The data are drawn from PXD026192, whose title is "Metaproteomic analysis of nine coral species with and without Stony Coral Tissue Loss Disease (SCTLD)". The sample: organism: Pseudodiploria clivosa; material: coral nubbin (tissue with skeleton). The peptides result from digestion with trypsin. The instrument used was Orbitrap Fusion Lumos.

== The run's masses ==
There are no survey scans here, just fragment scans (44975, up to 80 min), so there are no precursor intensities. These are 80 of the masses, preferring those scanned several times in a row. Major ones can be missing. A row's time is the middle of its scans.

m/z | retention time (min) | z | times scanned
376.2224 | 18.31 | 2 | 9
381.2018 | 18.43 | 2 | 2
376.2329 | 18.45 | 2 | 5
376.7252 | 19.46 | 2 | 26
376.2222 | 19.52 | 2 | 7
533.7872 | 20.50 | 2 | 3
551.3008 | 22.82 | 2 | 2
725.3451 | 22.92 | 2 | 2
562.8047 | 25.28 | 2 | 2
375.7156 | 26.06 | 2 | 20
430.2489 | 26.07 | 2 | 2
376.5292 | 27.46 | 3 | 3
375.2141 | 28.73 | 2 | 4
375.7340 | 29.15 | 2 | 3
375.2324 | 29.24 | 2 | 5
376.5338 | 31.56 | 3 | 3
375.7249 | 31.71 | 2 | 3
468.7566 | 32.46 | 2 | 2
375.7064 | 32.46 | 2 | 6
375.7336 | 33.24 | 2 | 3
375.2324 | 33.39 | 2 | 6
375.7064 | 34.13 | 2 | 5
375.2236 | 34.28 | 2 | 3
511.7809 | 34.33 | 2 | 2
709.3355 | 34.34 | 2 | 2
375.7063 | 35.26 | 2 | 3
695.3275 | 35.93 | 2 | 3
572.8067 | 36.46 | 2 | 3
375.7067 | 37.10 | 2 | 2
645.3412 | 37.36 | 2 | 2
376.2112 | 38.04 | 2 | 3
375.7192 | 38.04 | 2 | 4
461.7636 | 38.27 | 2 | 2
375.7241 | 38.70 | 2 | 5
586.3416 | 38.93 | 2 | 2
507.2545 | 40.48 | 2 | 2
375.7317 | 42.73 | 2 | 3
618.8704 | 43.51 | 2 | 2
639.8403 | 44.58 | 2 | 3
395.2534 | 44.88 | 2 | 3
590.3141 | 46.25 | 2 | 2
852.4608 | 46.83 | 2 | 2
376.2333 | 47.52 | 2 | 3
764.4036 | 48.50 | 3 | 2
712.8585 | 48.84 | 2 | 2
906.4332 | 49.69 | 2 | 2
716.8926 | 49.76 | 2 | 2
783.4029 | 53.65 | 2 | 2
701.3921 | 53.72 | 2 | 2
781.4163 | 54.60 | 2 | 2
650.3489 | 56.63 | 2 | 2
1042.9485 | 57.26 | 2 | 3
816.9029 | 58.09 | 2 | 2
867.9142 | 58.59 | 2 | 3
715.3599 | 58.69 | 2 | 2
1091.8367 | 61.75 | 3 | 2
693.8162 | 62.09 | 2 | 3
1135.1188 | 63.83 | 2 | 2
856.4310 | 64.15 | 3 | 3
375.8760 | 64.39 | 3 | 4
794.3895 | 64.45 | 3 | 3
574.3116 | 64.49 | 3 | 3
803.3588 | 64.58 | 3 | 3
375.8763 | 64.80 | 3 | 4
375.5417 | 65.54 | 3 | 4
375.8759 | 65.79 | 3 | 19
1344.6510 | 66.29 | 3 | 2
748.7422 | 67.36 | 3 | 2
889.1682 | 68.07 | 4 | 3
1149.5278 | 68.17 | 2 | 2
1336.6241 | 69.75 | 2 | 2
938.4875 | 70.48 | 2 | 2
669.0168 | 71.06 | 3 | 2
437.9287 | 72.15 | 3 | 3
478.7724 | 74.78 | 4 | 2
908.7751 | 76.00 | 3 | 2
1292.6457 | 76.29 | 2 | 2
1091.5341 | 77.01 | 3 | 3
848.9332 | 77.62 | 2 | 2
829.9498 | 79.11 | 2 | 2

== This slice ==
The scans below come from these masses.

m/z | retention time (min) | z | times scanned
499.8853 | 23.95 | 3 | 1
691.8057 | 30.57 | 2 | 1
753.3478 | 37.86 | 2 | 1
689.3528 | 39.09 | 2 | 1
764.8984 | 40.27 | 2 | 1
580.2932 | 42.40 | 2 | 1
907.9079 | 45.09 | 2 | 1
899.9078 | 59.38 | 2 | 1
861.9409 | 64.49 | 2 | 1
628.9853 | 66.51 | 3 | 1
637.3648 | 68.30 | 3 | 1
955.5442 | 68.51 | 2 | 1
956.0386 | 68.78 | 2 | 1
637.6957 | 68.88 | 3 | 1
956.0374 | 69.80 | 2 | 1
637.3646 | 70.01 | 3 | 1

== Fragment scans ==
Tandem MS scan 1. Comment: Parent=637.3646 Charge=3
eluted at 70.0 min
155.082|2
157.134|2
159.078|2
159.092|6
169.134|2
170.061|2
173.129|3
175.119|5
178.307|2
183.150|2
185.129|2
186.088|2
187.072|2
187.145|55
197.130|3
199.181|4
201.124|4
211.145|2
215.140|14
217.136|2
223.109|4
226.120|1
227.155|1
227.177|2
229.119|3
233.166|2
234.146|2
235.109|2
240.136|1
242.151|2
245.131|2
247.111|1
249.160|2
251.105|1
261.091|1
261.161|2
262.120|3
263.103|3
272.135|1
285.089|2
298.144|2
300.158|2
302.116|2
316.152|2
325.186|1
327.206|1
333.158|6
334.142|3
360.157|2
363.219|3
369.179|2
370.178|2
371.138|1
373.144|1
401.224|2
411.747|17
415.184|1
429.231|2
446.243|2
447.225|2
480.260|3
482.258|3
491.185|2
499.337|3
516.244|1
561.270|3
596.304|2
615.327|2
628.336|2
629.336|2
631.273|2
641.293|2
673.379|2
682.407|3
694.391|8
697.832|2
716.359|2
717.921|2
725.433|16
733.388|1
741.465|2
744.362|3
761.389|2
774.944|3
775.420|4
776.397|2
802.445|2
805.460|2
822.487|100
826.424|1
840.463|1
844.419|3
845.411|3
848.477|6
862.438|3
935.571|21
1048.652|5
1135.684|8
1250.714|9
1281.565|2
Sequences that fit: {"TLFNALDSILPPERPVK": 0.99}
Matched peaks: int(AL-CO) (157.134), int(SI-CO) (173.129), int(LP-CO) (183.150), int(AL) (185.129), int(NA) (186.088), a(2) (187.145), b(2)-H2O (197.130), int(IL-CO) (199.181), int(SI) (201.124), int(LP) (211.145), b(2) (215.140), int(IL) (227.177), int(LD) (229.119), int(LF-CO) (233.166), int(LF) (261.161), int(FN) (262.120), int(ALD) (300.158), int(LDS) (316.152), int(FNA) (333.158), y(6)^2+ (363.219), y(7)^2+ (411.747), int(LFNA) (446.243), int(PPER) (480.260), y(4) (499.337), y(12)^2+ (682.407), y(13)^2+ (717.921), y(6) (725.433), y(14)^2+ (774.944), b(14)-H2O^2+ (775.420), y(7)-NH3 (805.460), y(7) (822.487), b(8)-H2O (844.419), b(8)-NH3 (845.411), y(15)^2+ (848.477), b(8) (862.438), y(8) (935.571), y(9) (1048.652), y(10) (1135.684), y(11) (1250.714)

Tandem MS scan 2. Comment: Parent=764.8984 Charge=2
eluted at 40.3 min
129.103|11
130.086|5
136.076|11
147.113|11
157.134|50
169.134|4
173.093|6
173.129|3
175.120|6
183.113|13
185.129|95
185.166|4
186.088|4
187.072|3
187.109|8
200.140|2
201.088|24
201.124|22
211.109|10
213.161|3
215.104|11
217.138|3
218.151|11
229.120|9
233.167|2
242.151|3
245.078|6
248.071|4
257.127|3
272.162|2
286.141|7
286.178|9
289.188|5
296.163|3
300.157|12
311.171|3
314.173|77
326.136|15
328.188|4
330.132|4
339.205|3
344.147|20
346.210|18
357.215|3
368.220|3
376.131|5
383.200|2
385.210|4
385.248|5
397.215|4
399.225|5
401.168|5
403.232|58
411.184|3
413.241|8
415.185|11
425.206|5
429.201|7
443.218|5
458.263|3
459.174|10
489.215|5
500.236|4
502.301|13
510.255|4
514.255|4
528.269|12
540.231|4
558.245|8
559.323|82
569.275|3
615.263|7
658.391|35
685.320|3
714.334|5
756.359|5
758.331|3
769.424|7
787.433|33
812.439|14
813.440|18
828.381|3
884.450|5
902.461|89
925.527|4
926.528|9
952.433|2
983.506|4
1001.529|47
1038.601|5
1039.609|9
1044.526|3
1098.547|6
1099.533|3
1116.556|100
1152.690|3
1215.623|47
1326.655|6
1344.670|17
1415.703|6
Sequences that fit: {"LAEVDVDEVGVGGAAK": 0.99}
Matched peaks: y(1)-H2O (129.103), y(1)-NH3 (130.086), y(1) (147.113), a(2) (157.134), int(AE-CO) (173.093), b(2) (185.129), int(GGA) (186.088), int(VD-CO) (187.109), y(2)-H2O (200.140), int(AE) (201.088), y(2)-NH3 (201.124), int(EV-H2O) (211.109), int(VD) (215.104), y(2) (218.151), int(EV) (229.120), int(DE) (245.078), int(GGAA) (257.127), y(3)-NH3 (272.162), int(EVG) (286.141), a(3) (286.178), y(3) (289.188), b(3)-H2O (296.163), int(AEV) (300.157), b(3) (314.173), int(EVD-H2O) (326.136), int(DVD) (330.132), int(EVD) (344.147), y(4) (346.210), int(EVGV) (385.210), a(4) (385.248), int(DEVG) (401.168), y(5) (403.232), b(4) (413.241), int(AEVD) (415.185), int(VDVD) (429.201), y(10)-NH3^2+ (443.218), int(DVDE) (459.174), y(6) (502.301), b(5)-H2O (510.255), b(5) (528.269), y(7) (559.323), y(8) (658.391), y(9)-H2O (769.424), y(9) (787.433), y(10)-H2O (884.450), y(10) (902.461), y(11) (1001.529), y(12)-H2O (1098.547), y(12)-NH3 (1099.533), y(12) (1116.556), y(13) (1215.623), y(14)-H2O (1326.655), y(14) (1344.670), y(15) (1415.703)

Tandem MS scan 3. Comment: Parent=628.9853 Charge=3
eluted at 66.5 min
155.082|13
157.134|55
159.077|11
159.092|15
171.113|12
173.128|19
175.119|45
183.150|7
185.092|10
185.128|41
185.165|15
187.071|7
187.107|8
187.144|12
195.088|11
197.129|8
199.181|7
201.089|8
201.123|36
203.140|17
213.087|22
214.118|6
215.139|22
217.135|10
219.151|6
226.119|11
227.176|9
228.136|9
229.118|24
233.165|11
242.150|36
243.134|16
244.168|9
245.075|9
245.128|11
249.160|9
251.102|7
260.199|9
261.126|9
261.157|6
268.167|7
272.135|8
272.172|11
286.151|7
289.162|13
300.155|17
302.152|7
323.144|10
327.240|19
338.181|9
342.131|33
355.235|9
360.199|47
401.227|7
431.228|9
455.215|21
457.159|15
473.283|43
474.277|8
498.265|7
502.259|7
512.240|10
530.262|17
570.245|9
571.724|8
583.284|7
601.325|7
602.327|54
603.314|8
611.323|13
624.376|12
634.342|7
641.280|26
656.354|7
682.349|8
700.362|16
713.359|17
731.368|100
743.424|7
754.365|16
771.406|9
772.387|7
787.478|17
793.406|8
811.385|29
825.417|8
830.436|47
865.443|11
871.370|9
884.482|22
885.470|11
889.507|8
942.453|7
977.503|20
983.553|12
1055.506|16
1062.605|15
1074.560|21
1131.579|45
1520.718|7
Sequences that fit: {"ALDPDEIGPFVEELANR": 0.99}
Matched peaks: int(GP) (155.082), a(2) (157.134), int(IG) (171.113), y(1) (175.119), int(DP-CO) (185.092), b(2) (185.128), int(LD-CO) (201.123), int(DP) (213.087), int(EI-CO) (215.139), int(PF-CO) (217.135), int(LD) (229.118), int(EI) (243.134), int(DE) (245.075), int(PF) (245.128), int(IGP) (268.167), y(2)-NH3 (272.135), y(2) (289.162), b(3) (300.155), int(GPF) (302.152), int(PDE) (342.131), y(3) (360.199), int(PDEI) (455.215), int(DPDE) (457.159), y(4) (473.283), b(5) (512.240), y(5) (602.327), b(6) (641.280), y(6)-H2O (713.359), y(6) (731.368), b(7) (754.365), b(8) (811.385), y(7) (830.436), y(8) (977.503), b(10) (1055.506), y(9) (1074.560), y(10) (1131.579)

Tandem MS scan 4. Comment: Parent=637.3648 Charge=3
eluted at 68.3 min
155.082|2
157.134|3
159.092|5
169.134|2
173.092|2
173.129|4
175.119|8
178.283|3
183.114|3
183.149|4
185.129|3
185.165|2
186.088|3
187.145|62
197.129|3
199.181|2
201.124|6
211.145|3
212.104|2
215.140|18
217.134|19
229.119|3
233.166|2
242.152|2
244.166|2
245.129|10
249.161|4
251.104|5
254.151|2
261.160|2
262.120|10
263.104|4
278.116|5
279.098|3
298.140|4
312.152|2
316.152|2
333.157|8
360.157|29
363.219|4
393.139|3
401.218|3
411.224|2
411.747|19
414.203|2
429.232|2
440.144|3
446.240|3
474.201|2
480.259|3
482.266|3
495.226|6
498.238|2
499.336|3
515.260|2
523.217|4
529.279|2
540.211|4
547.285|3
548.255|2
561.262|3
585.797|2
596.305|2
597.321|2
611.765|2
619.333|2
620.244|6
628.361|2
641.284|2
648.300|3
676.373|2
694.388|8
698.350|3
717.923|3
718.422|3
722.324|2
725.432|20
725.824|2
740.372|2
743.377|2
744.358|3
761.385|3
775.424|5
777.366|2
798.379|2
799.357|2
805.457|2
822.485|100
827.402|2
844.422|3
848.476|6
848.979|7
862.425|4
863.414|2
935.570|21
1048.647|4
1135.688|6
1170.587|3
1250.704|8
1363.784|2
Same precursor as scan 1, but 2 min earlier. The peaks in common include that scan's y(7), y(7)^2+, y(8), y(9), y(10), y(11), y(13)^2+ and y(15)^2+.
Sequences that fit: {"TLFNALDSILPPERPVK": 0.99}
Matched peaks: int(AL-CO) (157.134), int(SI-CO) (173.129), int(SI-H2O) (183.114), int(LP-CO) (183.149), int(AL) (185.129), int(NA) (186.088), a(2) (187.145), b(2)-H2O (197.129), int(SI) (201.124), int(LP) (211.145), b(2) (215.140), int(LD) (229.119), int(LF-CO) (233.166), int(LF) (261.160), int(FN) (262.120), int(LDS-H2O) (298.140), int(LDS) (316.152), int(FNA) (333.157), y(6)^2+ (363.219), y(7)^2+ (411.747), int(LDSI) (429.232), int(LFNA) (446.240), int(PPER) (480.259), y(4) (499.336), b(5)-H2O (529.279), b(5) (547.285), y(13)^2+ (717.923), y(13)^2+ 13C (718.422), y(6) (725.432), b(14)-H2O^2+ (775.424), y(7)-NH3 (805.457), y(7) (822.485), b(8)-H2O (844.422), y(15)^2+ (848.476), y(15)^2+ 13C (848.979), b(8) (862.425), y(8) (935.570), y(9) (1048.647), y(10) (1135.688), y(11) (1250.704), y(12) (1363.784)

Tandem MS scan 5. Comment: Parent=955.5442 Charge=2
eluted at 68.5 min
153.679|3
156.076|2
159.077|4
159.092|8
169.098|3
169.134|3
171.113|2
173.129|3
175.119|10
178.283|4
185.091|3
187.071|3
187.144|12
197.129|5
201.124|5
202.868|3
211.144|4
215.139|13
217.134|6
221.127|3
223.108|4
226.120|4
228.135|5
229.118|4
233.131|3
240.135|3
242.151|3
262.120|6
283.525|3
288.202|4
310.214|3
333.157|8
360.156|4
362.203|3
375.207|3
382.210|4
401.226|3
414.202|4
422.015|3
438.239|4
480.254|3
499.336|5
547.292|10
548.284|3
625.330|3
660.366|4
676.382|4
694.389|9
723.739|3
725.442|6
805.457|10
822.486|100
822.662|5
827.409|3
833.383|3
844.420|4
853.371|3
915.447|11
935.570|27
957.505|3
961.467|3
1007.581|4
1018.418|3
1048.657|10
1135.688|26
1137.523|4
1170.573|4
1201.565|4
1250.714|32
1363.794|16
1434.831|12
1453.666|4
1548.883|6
The same neutral mass as scan 4, in a different charge state and at about the same time. Recurring here: that scan's y(4), y(6), y(7), y(8), y(9), y(10), y(11) and y(12).
Sequences that fit: {"TLFNALDSILPPERPVK": 0.99}
Matched peaks: int(SI-CO) (173.129), a(2) (187.144), b(2)-H2O (197.129), int(SI) (201.124), int(LP) (211.144), b(2) (215.139), int(LD) (229.118), int(FN) (262.120), int(FNA) (333.157), b(3) (362.203), int(NALD) (414.202), int(PPER) (480.254), y(4) (499.336), b(5) (547.292), b(6) (660.366), int(PPERPV) (676.382), y(6) (725.442), y(7)-NH3 (805.457), y(7) (822.486), b(8)-H2O (844.420), y(8) (935.570), b(9)-H2O (957.505), y(9) (1048.657), y(10) (1135.688), y(11) (1250.714), y(12) (1363.794), y(13) (1434.831), y(14) (1548.883)

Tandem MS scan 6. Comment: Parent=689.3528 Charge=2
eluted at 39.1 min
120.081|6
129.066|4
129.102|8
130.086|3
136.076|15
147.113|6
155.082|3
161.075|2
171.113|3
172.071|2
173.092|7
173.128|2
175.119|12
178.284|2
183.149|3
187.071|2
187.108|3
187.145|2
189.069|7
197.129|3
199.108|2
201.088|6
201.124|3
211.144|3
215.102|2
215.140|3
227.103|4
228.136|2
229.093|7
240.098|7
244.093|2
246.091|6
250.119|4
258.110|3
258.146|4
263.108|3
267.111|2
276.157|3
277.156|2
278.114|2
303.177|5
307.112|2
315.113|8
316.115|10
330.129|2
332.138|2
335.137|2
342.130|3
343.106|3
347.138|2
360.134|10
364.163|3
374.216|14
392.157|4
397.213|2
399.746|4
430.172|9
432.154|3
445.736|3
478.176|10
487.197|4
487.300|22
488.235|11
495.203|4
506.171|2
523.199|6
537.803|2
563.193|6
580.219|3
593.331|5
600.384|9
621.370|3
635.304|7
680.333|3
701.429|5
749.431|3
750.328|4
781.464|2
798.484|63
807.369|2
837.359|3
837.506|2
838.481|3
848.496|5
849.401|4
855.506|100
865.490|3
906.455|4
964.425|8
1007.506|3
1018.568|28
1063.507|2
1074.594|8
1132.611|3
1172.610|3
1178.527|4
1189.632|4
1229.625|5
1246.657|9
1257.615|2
Sequences that fit: {"MGGNYGPTILAQR": 0.99}
Matched peaks: immonium Y (136.076), int(GP) (155.082), a(2) (161.075), int(PT-CO) (171.113), int(GN) (172.071), y(1) (175.119), int(TI-CO) (187.145), b(2) (189.069), int(TI-H2O) (197.129), int(PT) (199.108), int(TI) (215.140), int(GGN) (229.093), b(3) (246.091), int(NY-CO) (250.119), int(NY) (278.114), y(2) (303.177), a(4) (332.138), int(GNY) (335.137), b(4)-NH3 (343.106), b(4) (360.134), y(3) (374.216), int(GGNY) (392.157), y(7)^2+ (399.746), y(4) (487.300), a(5) (495.203), b(5)-NH3 (506.171), b(5) (523.199), b(6)-NH3 (563.193), b(6) (580.219), y(5) (600.384), y(6) (701.429), y(7)-NH3 (781.464), y(7) (798.484), y(8)-NH3 (838.481), y(8) (855.506), y(9) (1018.568), y(10) (1132.611), y(11)-NH3 (1172.610), y(11) (1189.632), y(12)-NH3 (1229.625), y(12) (1246.657)

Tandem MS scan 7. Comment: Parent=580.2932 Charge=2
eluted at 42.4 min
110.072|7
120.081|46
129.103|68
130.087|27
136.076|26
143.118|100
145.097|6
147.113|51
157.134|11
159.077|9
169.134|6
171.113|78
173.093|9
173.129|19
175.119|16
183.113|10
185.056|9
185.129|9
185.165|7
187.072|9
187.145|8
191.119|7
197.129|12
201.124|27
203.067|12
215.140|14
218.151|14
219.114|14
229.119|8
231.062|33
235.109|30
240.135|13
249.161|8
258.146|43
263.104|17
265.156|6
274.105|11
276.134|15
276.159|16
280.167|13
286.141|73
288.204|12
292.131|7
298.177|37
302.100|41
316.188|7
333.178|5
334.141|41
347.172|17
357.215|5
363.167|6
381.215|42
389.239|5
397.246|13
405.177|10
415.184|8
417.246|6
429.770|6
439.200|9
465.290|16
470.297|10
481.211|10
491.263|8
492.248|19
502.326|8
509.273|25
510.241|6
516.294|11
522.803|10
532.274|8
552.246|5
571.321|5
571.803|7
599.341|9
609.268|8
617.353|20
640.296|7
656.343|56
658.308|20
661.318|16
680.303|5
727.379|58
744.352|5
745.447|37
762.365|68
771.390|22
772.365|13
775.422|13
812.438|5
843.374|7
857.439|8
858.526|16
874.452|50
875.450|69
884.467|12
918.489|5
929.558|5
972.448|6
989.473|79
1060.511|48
Sequences that fit: {"VADFAFQYAK": 0.99}
Matched peaks: immonium F (120.081), y(1)-H2O (129.103), y(1)-NH3 (130.087), immonium Y (136.076), a(2) (143.118), y(1) (147.113), int(AD-CO) (159.077), b(2) (171.113), int(AD) (187.072), int(FA-CO) (191.119), y(2)-NH3 (201.124), y(2) (218.151), int(FA) (219.114), int(YA) (235.109), a(3) (258.146), int(DF) (263.104), int(FQ) (276.134), b(3) (286.141), int(QY) (292.131), int(ADF) (334.141), int(AFQ) (347.172), int(QYA) (363.167), y(3) (381.215), int(ADFA) (405.177), int(FQY) (439.200), int(DFAF) (481.211), y(4)-H2O (491.263), y(4)-NH3 (492.248), y(4) (509.273), y(5) (656.343), y(6) (727.379), y(7) (874.452), y(8)-NH3 (972.448), y(8) (989.473), y(9) (1060.511)

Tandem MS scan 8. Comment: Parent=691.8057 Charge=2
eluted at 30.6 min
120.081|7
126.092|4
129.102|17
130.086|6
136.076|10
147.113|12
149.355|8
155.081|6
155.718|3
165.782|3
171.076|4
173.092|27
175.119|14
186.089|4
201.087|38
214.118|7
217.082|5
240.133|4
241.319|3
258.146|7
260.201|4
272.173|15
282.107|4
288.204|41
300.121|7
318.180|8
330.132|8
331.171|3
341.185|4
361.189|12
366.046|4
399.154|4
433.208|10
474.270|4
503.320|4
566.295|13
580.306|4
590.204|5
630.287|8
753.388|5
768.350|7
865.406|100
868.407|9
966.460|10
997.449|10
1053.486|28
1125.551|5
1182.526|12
Sequences that fit: {"AEESTPSN[Deamidated]YN[Deamidated]LR": 0.98}
Matched peaks: immonium Y (136.076), a(2) (173.092), y(1) (175.119), b(2) (201.087), int(ES) (217.082), int(PSN[Deamidated]-H2O) (282.107), y(2) (288.204), int(PSN[Deamidated]) (300.121), b(3) (330.132), b(4)-H2O (399.154), y(7)^2+ (433.208), y(4) (566.295), y(6) (768.350), y(7) (865.406), y(8) (966.460), y(9) (1053.486), y(10) (1182.526)

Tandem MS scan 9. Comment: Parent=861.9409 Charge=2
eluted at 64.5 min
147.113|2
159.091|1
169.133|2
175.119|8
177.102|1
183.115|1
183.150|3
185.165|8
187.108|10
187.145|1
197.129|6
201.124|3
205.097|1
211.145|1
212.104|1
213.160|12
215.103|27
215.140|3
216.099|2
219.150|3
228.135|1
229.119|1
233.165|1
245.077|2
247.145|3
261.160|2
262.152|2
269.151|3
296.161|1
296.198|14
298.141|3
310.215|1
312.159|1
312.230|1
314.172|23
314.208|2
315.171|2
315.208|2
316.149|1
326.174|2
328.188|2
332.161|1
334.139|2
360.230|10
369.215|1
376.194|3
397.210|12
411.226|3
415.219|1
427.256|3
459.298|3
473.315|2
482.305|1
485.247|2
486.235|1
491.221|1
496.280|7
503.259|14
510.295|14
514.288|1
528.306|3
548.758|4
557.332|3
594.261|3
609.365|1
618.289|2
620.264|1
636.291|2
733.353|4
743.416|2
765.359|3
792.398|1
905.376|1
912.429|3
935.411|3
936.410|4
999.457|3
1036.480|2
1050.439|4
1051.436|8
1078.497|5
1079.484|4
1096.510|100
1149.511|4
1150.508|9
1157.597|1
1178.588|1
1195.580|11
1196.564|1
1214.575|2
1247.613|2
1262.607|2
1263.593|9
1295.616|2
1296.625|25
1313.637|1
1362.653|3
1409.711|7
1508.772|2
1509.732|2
Sequences that fit: {"DVVLTVPSFFN[Deamidated]QAER": 0.99}
Matched peaks: int(VP-CO) (169.133), y(1) (175.119), int(TV-H2O) (183.115), int(VL-CO) (185.165), a(2) (187.108), int(LT-CO) (187.145), int(VP) (197.129), int(TV) (201.124), int(VL) (213.160), b(2) (215.103), int(LT) (215.140), b(3)-H2O (296.161), int(VLT-H2O) (296.198), int(VVL) (312.230), b(3) (314.172), int(VLT) (314.208), int(PSF) (332.161), b(4) (427.256), y(4)-H2O (485.247), y(4)-NH3 (486.235), y(4) (503.259), b(5)-H2O (510.295), b(5) (528.306), y(9)^2+ (548.758), int(PSFFN[Deamidated]) (594.261), b(6)-H2O (609.365), y(5) (618.289), y(6) (765.359), y(7) (912.429), y(8) (999.457), y(9)-H2O (1078.497), y(9)-NH3 (1079.484), y(9) (1096.510), y(10) (1195.580), y(11) (1296.625), y(12) (1409.711), y(13) (1508.772)

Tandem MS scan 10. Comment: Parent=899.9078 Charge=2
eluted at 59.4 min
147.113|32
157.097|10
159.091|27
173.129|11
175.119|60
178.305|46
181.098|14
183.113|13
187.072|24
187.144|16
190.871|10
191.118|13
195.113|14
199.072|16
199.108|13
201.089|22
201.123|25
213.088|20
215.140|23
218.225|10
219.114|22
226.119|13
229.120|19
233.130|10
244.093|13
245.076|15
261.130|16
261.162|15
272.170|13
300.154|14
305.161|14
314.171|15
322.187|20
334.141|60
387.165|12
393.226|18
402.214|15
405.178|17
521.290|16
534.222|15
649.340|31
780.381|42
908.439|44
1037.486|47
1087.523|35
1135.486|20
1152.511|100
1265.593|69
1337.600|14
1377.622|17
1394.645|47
Sequences that fit: {"ADFAELN[Deamidated]EQMQQAFR": 0.99}
Matched peaks: y(1) (175.119), b(2) (187.072), int(FA-CO) (191.118), int(AE) (201.089), int(LN[Deamidated]-CO) (201.123), int(FA) (219.114), int(LN[Deamidated]) (229.120), int(N[Deamidated]E) (245.076), y(2)-NH3 (305.161), int(AEL) (314.171), y(2) (322.187), b(3) (334.141), b(4)-H2O (387.165), y(3) (393.226), b(4) (405.178), y(4) (521.290), b(5) (534.222), y(5) (649.340), y(6) (780.381), y(7) (908.439), y(8) (1037.486), y(9)-NH3 (1135.486), y(9) (1152.511), y(10) (1265.593), y(11)-NH3 (1377.622), y(11) (1394.645)

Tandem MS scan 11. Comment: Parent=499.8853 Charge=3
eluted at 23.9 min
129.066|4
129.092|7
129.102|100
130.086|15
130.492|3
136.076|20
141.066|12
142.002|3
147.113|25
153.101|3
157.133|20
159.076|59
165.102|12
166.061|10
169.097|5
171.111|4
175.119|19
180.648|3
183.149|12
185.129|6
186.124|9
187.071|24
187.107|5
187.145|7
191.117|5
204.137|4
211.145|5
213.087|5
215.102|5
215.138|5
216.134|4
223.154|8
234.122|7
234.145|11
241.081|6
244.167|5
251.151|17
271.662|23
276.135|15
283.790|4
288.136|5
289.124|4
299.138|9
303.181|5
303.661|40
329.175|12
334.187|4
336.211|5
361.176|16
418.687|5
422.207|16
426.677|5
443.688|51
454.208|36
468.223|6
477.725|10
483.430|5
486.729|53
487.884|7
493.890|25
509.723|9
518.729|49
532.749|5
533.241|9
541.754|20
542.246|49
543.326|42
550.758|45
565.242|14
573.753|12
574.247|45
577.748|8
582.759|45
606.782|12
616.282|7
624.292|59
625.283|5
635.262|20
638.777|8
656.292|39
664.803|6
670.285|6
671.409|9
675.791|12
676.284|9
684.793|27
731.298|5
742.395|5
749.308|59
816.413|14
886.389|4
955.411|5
Sequences that fit: {"DAFQEADDM[Oxidation]RQR": 0.99}
Matched peaks: a(2) (159.076), y(1) (175.119), b(2) (187.071), y(4)-CH4SO^2+ (271.662), y(2) (303.181), y(4)^2+ (303.661), y(5)-CH4SO^2+ (329.175), y(5)^2+ (361.176), y(6)^2+ (418.687), y(7)-CH4SO^2+ (422.207), y(7)^2+ (454.208), y(8)-CH4SO^2+ (486.729), y(8)-H2O^2+ (509.723), y(8)^2+ (518.729), y(9)-CH4SO^2+ (550.758), y(9)-H2O^2+ (573.753), y(9)-NH3^2+ (574.247), y(9)^2+ (582.759), y(10)-CH4SO^2+ (624.292), y(10)^2+ (656.292)

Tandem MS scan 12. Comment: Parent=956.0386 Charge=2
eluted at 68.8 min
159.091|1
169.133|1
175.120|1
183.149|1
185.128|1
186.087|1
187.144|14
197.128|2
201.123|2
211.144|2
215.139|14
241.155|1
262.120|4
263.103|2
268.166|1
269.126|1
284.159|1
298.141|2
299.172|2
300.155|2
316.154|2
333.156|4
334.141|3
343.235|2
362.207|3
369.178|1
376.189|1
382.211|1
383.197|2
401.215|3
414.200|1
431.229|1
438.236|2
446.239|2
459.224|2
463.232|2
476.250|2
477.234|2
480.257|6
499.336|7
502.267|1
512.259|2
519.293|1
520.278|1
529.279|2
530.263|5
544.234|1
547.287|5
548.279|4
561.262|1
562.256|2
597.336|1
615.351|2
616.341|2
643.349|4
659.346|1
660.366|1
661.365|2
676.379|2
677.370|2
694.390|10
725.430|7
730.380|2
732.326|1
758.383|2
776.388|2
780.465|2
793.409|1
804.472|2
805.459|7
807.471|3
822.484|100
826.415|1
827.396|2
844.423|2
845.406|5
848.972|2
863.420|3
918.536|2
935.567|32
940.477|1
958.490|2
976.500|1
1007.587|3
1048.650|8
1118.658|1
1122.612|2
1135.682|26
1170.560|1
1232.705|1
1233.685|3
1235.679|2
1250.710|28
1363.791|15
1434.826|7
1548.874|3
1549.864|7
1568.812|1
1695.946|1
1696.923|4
Against scan 5, this peptide measures about 0.99 Da heavier. Shared peaks include scan 5's y(6), y(7), y(8), y(9), y(10), y(11), y(12) and y(13). Moved by the same mass: scan 5's b(5) to 548.279, b(6) to 661.365, y(14) to 1549.864.
Sequences that fit: {"TLFN[Deamidated]ALDSILPPERPVK": 0.99}
Matched peaks: int(LP-CO) (183.149), int(AL) (185.128), a(2) (187.144), b(2)-H2O (197.128), int(SI) (201.123), int(LP) (211.144), b(2) (215.139), int(FN[Deamidated]) (263.103), int(N[Deamidated]AL) (300.155), int(FN[Deamidated]A) (334.141), y(3) (343.235), b(3) (362.207), int(LFN[Deamidated]) (376.189), b(4)-H2O (459.224), b(4) (477.234), int(PPER) (480.257), y(4) (499.336), a(5) (520.278), b(5)-H2O (530.263), b(5) (548.279), b(6)-H2O (643.349), b(6) (661.365), int(PPERPV) (676.379), y(6) (725.430), b(7)-H2O (758.383), b(7) (776.388), y(7)-H2O (804.472), y(7)-NH3 (805.459), y(7) (822.484), b(8)-H2O (845.406), y(15)^2+ (848.972), b(8) (863.420), y(8)-NH3 (918.536), y(8) (935.567), b(9)-H2O (958.490), b(9) (976.500), y(9) (1048.650), y(10)-NH3 (1118.658), y(10) (1135.682), y(11)-H2O (1232.705), y(11)-NH3 (1233.685), y(11) (1250.710), y(12) (1363.791), y(13) (1434.826), y(14) (1549.864), b(14) (1568.812), y(15) (1696.923)

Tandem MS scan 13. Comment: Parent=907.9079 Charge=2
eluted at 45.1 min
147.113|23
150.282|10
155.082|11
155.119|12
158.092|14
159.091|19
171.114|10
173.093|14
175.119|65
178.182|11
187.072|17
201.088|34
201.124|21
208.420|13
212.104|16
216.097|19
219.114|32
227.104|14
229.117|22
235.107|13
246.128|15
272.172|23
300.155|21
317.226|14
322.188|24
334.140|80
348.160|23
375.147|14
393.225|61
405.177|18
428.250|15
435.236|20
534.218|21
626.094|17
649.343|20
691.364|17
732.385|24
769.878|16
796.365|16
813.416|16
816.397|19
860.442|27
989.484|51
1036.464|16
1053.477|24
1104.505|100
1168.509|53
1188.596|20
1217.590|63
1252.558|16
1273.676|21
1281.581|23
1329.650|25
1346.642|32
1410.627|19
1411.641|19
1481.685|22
Compared with scan 10, this peptide measures about 16.00 Da heavier. The peaks in common include scan 10's b(2), b(3), b(4), b(5), y(1), y(2), y(3) and y(5). Shifted by that mass: scan 10's y(8) to 1053.477, y(9) to 1168.509, y(10) to 1281.581, y(11) to 1410.627.
Sequences that fit: {"ADFAELN[Deamidated]EQM[Oxidation]QQAFR": 0.99}
Matched peaks: y(1)-NH3 (158.092), y(1) (175.119), b(2) (187.072), y(2) (322.188), b(3) (334.140), y(3) (393.225), b(4) (405.177), b(5) (534.218), y(5) (649.343), y(7)-CH4SO (860.442), y(8)-CH4SO (989.484), y(8)-NH3 (1036.464), y(8) (1053.477), y(9)-CH4SO (1104.505), y(9) (1168.509), y(10)-CH4SO (1217.590), y(10) (1281.581), y(11)-CH4SO (1346.642), y(11) (1410.627), y(11) 13C (1411.641), y(12) (1481.685)

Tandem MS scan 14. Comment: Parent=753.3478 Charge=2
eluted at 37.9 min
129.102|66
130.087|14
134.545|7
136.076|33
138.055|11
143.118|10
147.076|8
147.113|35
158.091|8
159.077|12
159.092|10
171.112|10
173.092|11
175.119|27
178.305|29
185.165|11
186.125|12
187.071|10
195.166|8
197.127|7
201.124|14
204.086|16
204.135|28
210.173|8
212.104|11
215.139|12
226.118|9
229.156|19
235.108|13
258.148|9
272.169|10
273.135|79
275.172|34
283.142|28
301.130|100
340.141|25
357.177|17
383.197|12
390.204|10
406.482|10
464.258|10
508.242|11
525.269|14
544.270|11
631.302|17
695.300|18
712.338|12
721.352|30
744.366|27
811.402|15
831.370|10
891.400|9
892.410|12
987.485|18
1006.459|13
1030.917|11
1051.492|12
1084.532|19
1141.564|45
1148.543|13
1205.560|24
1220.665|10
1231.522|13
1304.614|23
Sequences that fit: {"HYGPGWLSM[Oxidation]AN[Deamidated]AGK": 0.99}
Matched peaks: y(1)-H2O (129.102), y(1)-NH3 (130.087), immonium Y (136.076), y(1) (147.113), immonium W (159.092), y(2)-H2O (186.125), y(2) (204.135), int(GPG) (212.104), y(3)-NH3 (258.148), a(2) (273.135), y(3) (275.172), b(2) (301.130), b(3)-H2O (340.141), y(4) (390.204), y(6)-CH4SO (544.270), y(7)-CH4SO (631.302), y(7) (695.300), precursor-CH4SO^2+ (721.352), y(10)-CH4SO (987.485), y(10) (1051.492), y(12)-CH4SO (1141.564), y(11) (1148.543), y(12) (1205.560), b(11) (1231.522)

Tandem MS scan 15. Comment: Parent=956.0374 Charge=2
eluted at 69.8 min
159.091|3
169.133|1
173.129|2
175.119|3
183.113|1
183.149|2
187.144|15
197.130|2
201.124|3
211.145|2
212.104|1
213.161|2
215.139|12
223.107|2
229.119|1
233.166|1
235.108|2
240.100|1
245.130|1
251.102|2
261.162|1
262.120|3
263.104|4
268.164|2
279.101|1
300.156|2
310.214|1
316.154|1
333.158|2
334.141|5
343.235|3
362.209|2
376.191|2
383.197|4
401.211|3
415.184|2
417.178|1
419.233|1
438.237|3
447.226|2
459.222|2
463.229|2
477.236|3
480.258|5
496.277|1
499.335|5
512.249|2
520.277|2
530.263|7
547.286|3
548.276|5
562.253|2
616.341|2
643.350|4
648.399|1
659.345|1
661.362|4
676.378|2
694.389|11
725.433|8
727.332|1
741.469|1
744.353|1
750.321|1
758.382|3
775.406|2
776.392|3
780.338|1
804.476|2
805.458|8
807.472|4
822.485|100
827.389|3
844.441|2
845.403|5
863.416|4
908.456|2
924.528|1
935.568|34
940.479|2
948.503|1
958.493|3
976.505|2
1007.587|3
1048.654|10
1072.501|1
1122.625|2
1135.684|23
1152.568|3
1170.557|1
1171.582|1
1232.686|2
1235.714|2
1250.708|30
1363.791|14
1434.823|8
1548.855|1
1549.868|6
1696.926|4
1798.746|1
The same precursor as scan 12. Shared peaks include that scan's y(8), y(9), y(10), y(11), y(12), y(13), y(14) and y(15).
Sequences that fit: {"TLFN[Deamidated]ALDSILPPERPVK": 0.99}
Matched peaks: int(SI-CO) (173.129), int(SI-H2O) (183.113), int(LP-CO) (183.149), a(2) (187.144), b(2)-H2O (197.130), int(SI) (201.124), int(LP) (211.145), b(2) (215.139), int(LD) (229.119), int(LF-CO) (233.166), int(FN[Deamidated]-CO) (235.108), int(LF) (261.162), int(FN[Deamidated]) (263.104), int(N[Deamidated]AL) (300.156), int(FN[Deamidated]A) (334.141), y(3) (343.235), b(3) (362.209), int(N[Deamidated]ALD) (415.184), int(LFN[Deamidated]A) (447.226), b(4)-H2O (459.222), b(4) (477.236), int(PPER) (480.258), y(4) (499.335), a(5) (520.277), b(5)-H2O (530.263), b(5) (548.276), b(6)-H2O (643.350), b(6) (661.362), int(PPERPV) (676.378), y(6) (725.433), b(7)-H2O (758.382), b(7) (776.392), y(7)-H2O (804.476), y(7)-NH3 (805.458), y(7) (822.485), b(8)-H2O (845.403), b(8) (863.416), y(8) (935.568), a(9) (948.503), b(9)-H2O (958.493), b(9) (976.505), y(9) (1048.654), y(10) (1135.684), y(11)-H2O (1232.686), y(11) (1250.708), y(12) (1363.791), y(13) (1434.823), y(14) (1549.868), y(15) (1696.926)

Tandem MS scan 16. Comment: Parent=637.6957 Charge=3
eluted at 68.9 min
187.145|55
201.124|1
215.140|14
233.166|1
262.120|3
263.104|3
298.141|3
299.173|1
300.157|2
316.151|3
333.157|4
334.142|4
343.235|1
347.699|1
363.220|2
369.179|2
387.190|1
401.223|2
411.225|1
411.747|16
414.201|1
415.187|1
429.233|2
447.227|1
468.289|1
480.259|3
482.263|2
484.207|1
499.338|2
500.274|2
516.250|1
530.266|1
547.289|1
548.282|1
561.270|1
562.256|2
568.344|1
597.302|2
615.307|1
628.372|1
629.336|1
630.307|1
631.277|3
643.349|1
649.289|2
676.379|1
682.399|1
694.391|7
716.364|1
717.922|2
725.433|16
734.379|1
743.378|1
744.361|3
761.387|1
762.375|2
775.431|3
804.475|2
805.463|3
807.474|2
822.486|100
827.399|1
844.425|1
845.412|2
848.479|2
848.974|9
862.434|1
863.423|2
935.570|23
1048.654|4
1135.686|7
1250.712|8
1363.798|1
Sequences that fit: {"TLFNALDSILPPERPVK isolated at M+1": 0.45, "TLFN[Deamidated]ALDSILPPERPVK": 0.40}
The 1 Da shift has two readings: isotope or deamidation.
Matched peaks, assuming the first: a(2) (187.145), int(SI) (201.124), b(2) (215.140), int(FN) (262.120), int(LDS-H2O) (298.141), int(NAL) (299.173), int(ALD) (300.157), int(LDS) (316.151), int(FNA) (333.157), y(3) (343.235), y(6)^2+ (363.220), int(ALDS) (387.190), y(7)^2+ (411.747), int(NALD) (414.201), int(LDSI) (429.233), y(8)^2+ (468.289), int(PPER) (480.259), y(4) (499.338), b(5)-NH3 (530.266), b(5) (547.289), y(10)^2+ (568.344), b(6)-NH3 (643.349), int(PPERPV) (676.379), y(12)^2+ (682.399), y(13)^2+ (717.922), y(6) (725.433), b(14)-H2O^2+ (775.431), y(7)-H2O (804.475), y(7)-NH3 (805.463), y(7) (822.486), b(8)-H2O (844.425), b(8)-NH3 (845.412), y(15)^2+ (848.479), y(15)^2+ 13C (848.974), b(8) (862.434), y(8) (935.570), y(9) (1048.654), y(10) (1135.686), y(11) (1250.712), y(12) (1363.798)

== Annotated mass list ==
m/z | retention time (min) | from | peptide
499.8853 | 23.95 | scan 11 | DAFQEADDM[Oxidation]RQR
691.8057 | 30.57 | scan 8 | AEESTPSN[Deamidated]YN[Deamidated]LR
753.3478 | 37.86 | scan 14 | HYGPGWLSM[Oxidation]AN[Deamidated]AGK
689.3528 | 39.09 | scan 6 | MGGNYGPTILAQR
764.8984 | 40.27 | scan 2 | LAEVDVDEVGVGGAAK
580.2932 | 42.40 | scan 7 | VADFAFQYAK
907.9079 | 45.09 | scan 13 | ADFAELN[Deamidated]EQM[Oxidation]QQAFR
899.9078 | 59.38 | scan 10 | ADFAELN[Deamidated]EQMQQAFR
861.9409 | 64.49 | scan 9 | DVVLTVPSFFN[Deamidated]QAER
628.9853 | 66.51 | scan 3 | ALDPDEIGPFVEELANR
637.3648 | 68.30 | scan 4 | TLFNALDSILPPERPVK
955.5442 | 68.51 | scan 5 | TLFNALDSILPPERPVK
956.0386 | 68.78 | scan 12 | TLFN[Deamidated]ALDSILPPERPVK
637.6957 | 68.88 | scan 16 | TLFNALDSILPPERPVK isolated at M+1 (uncertain)
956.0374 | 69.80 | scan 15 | TLFN[Deamidated]ALDSILPPERPVK
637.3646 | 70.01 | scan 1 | TLFNALDSILPPERPVK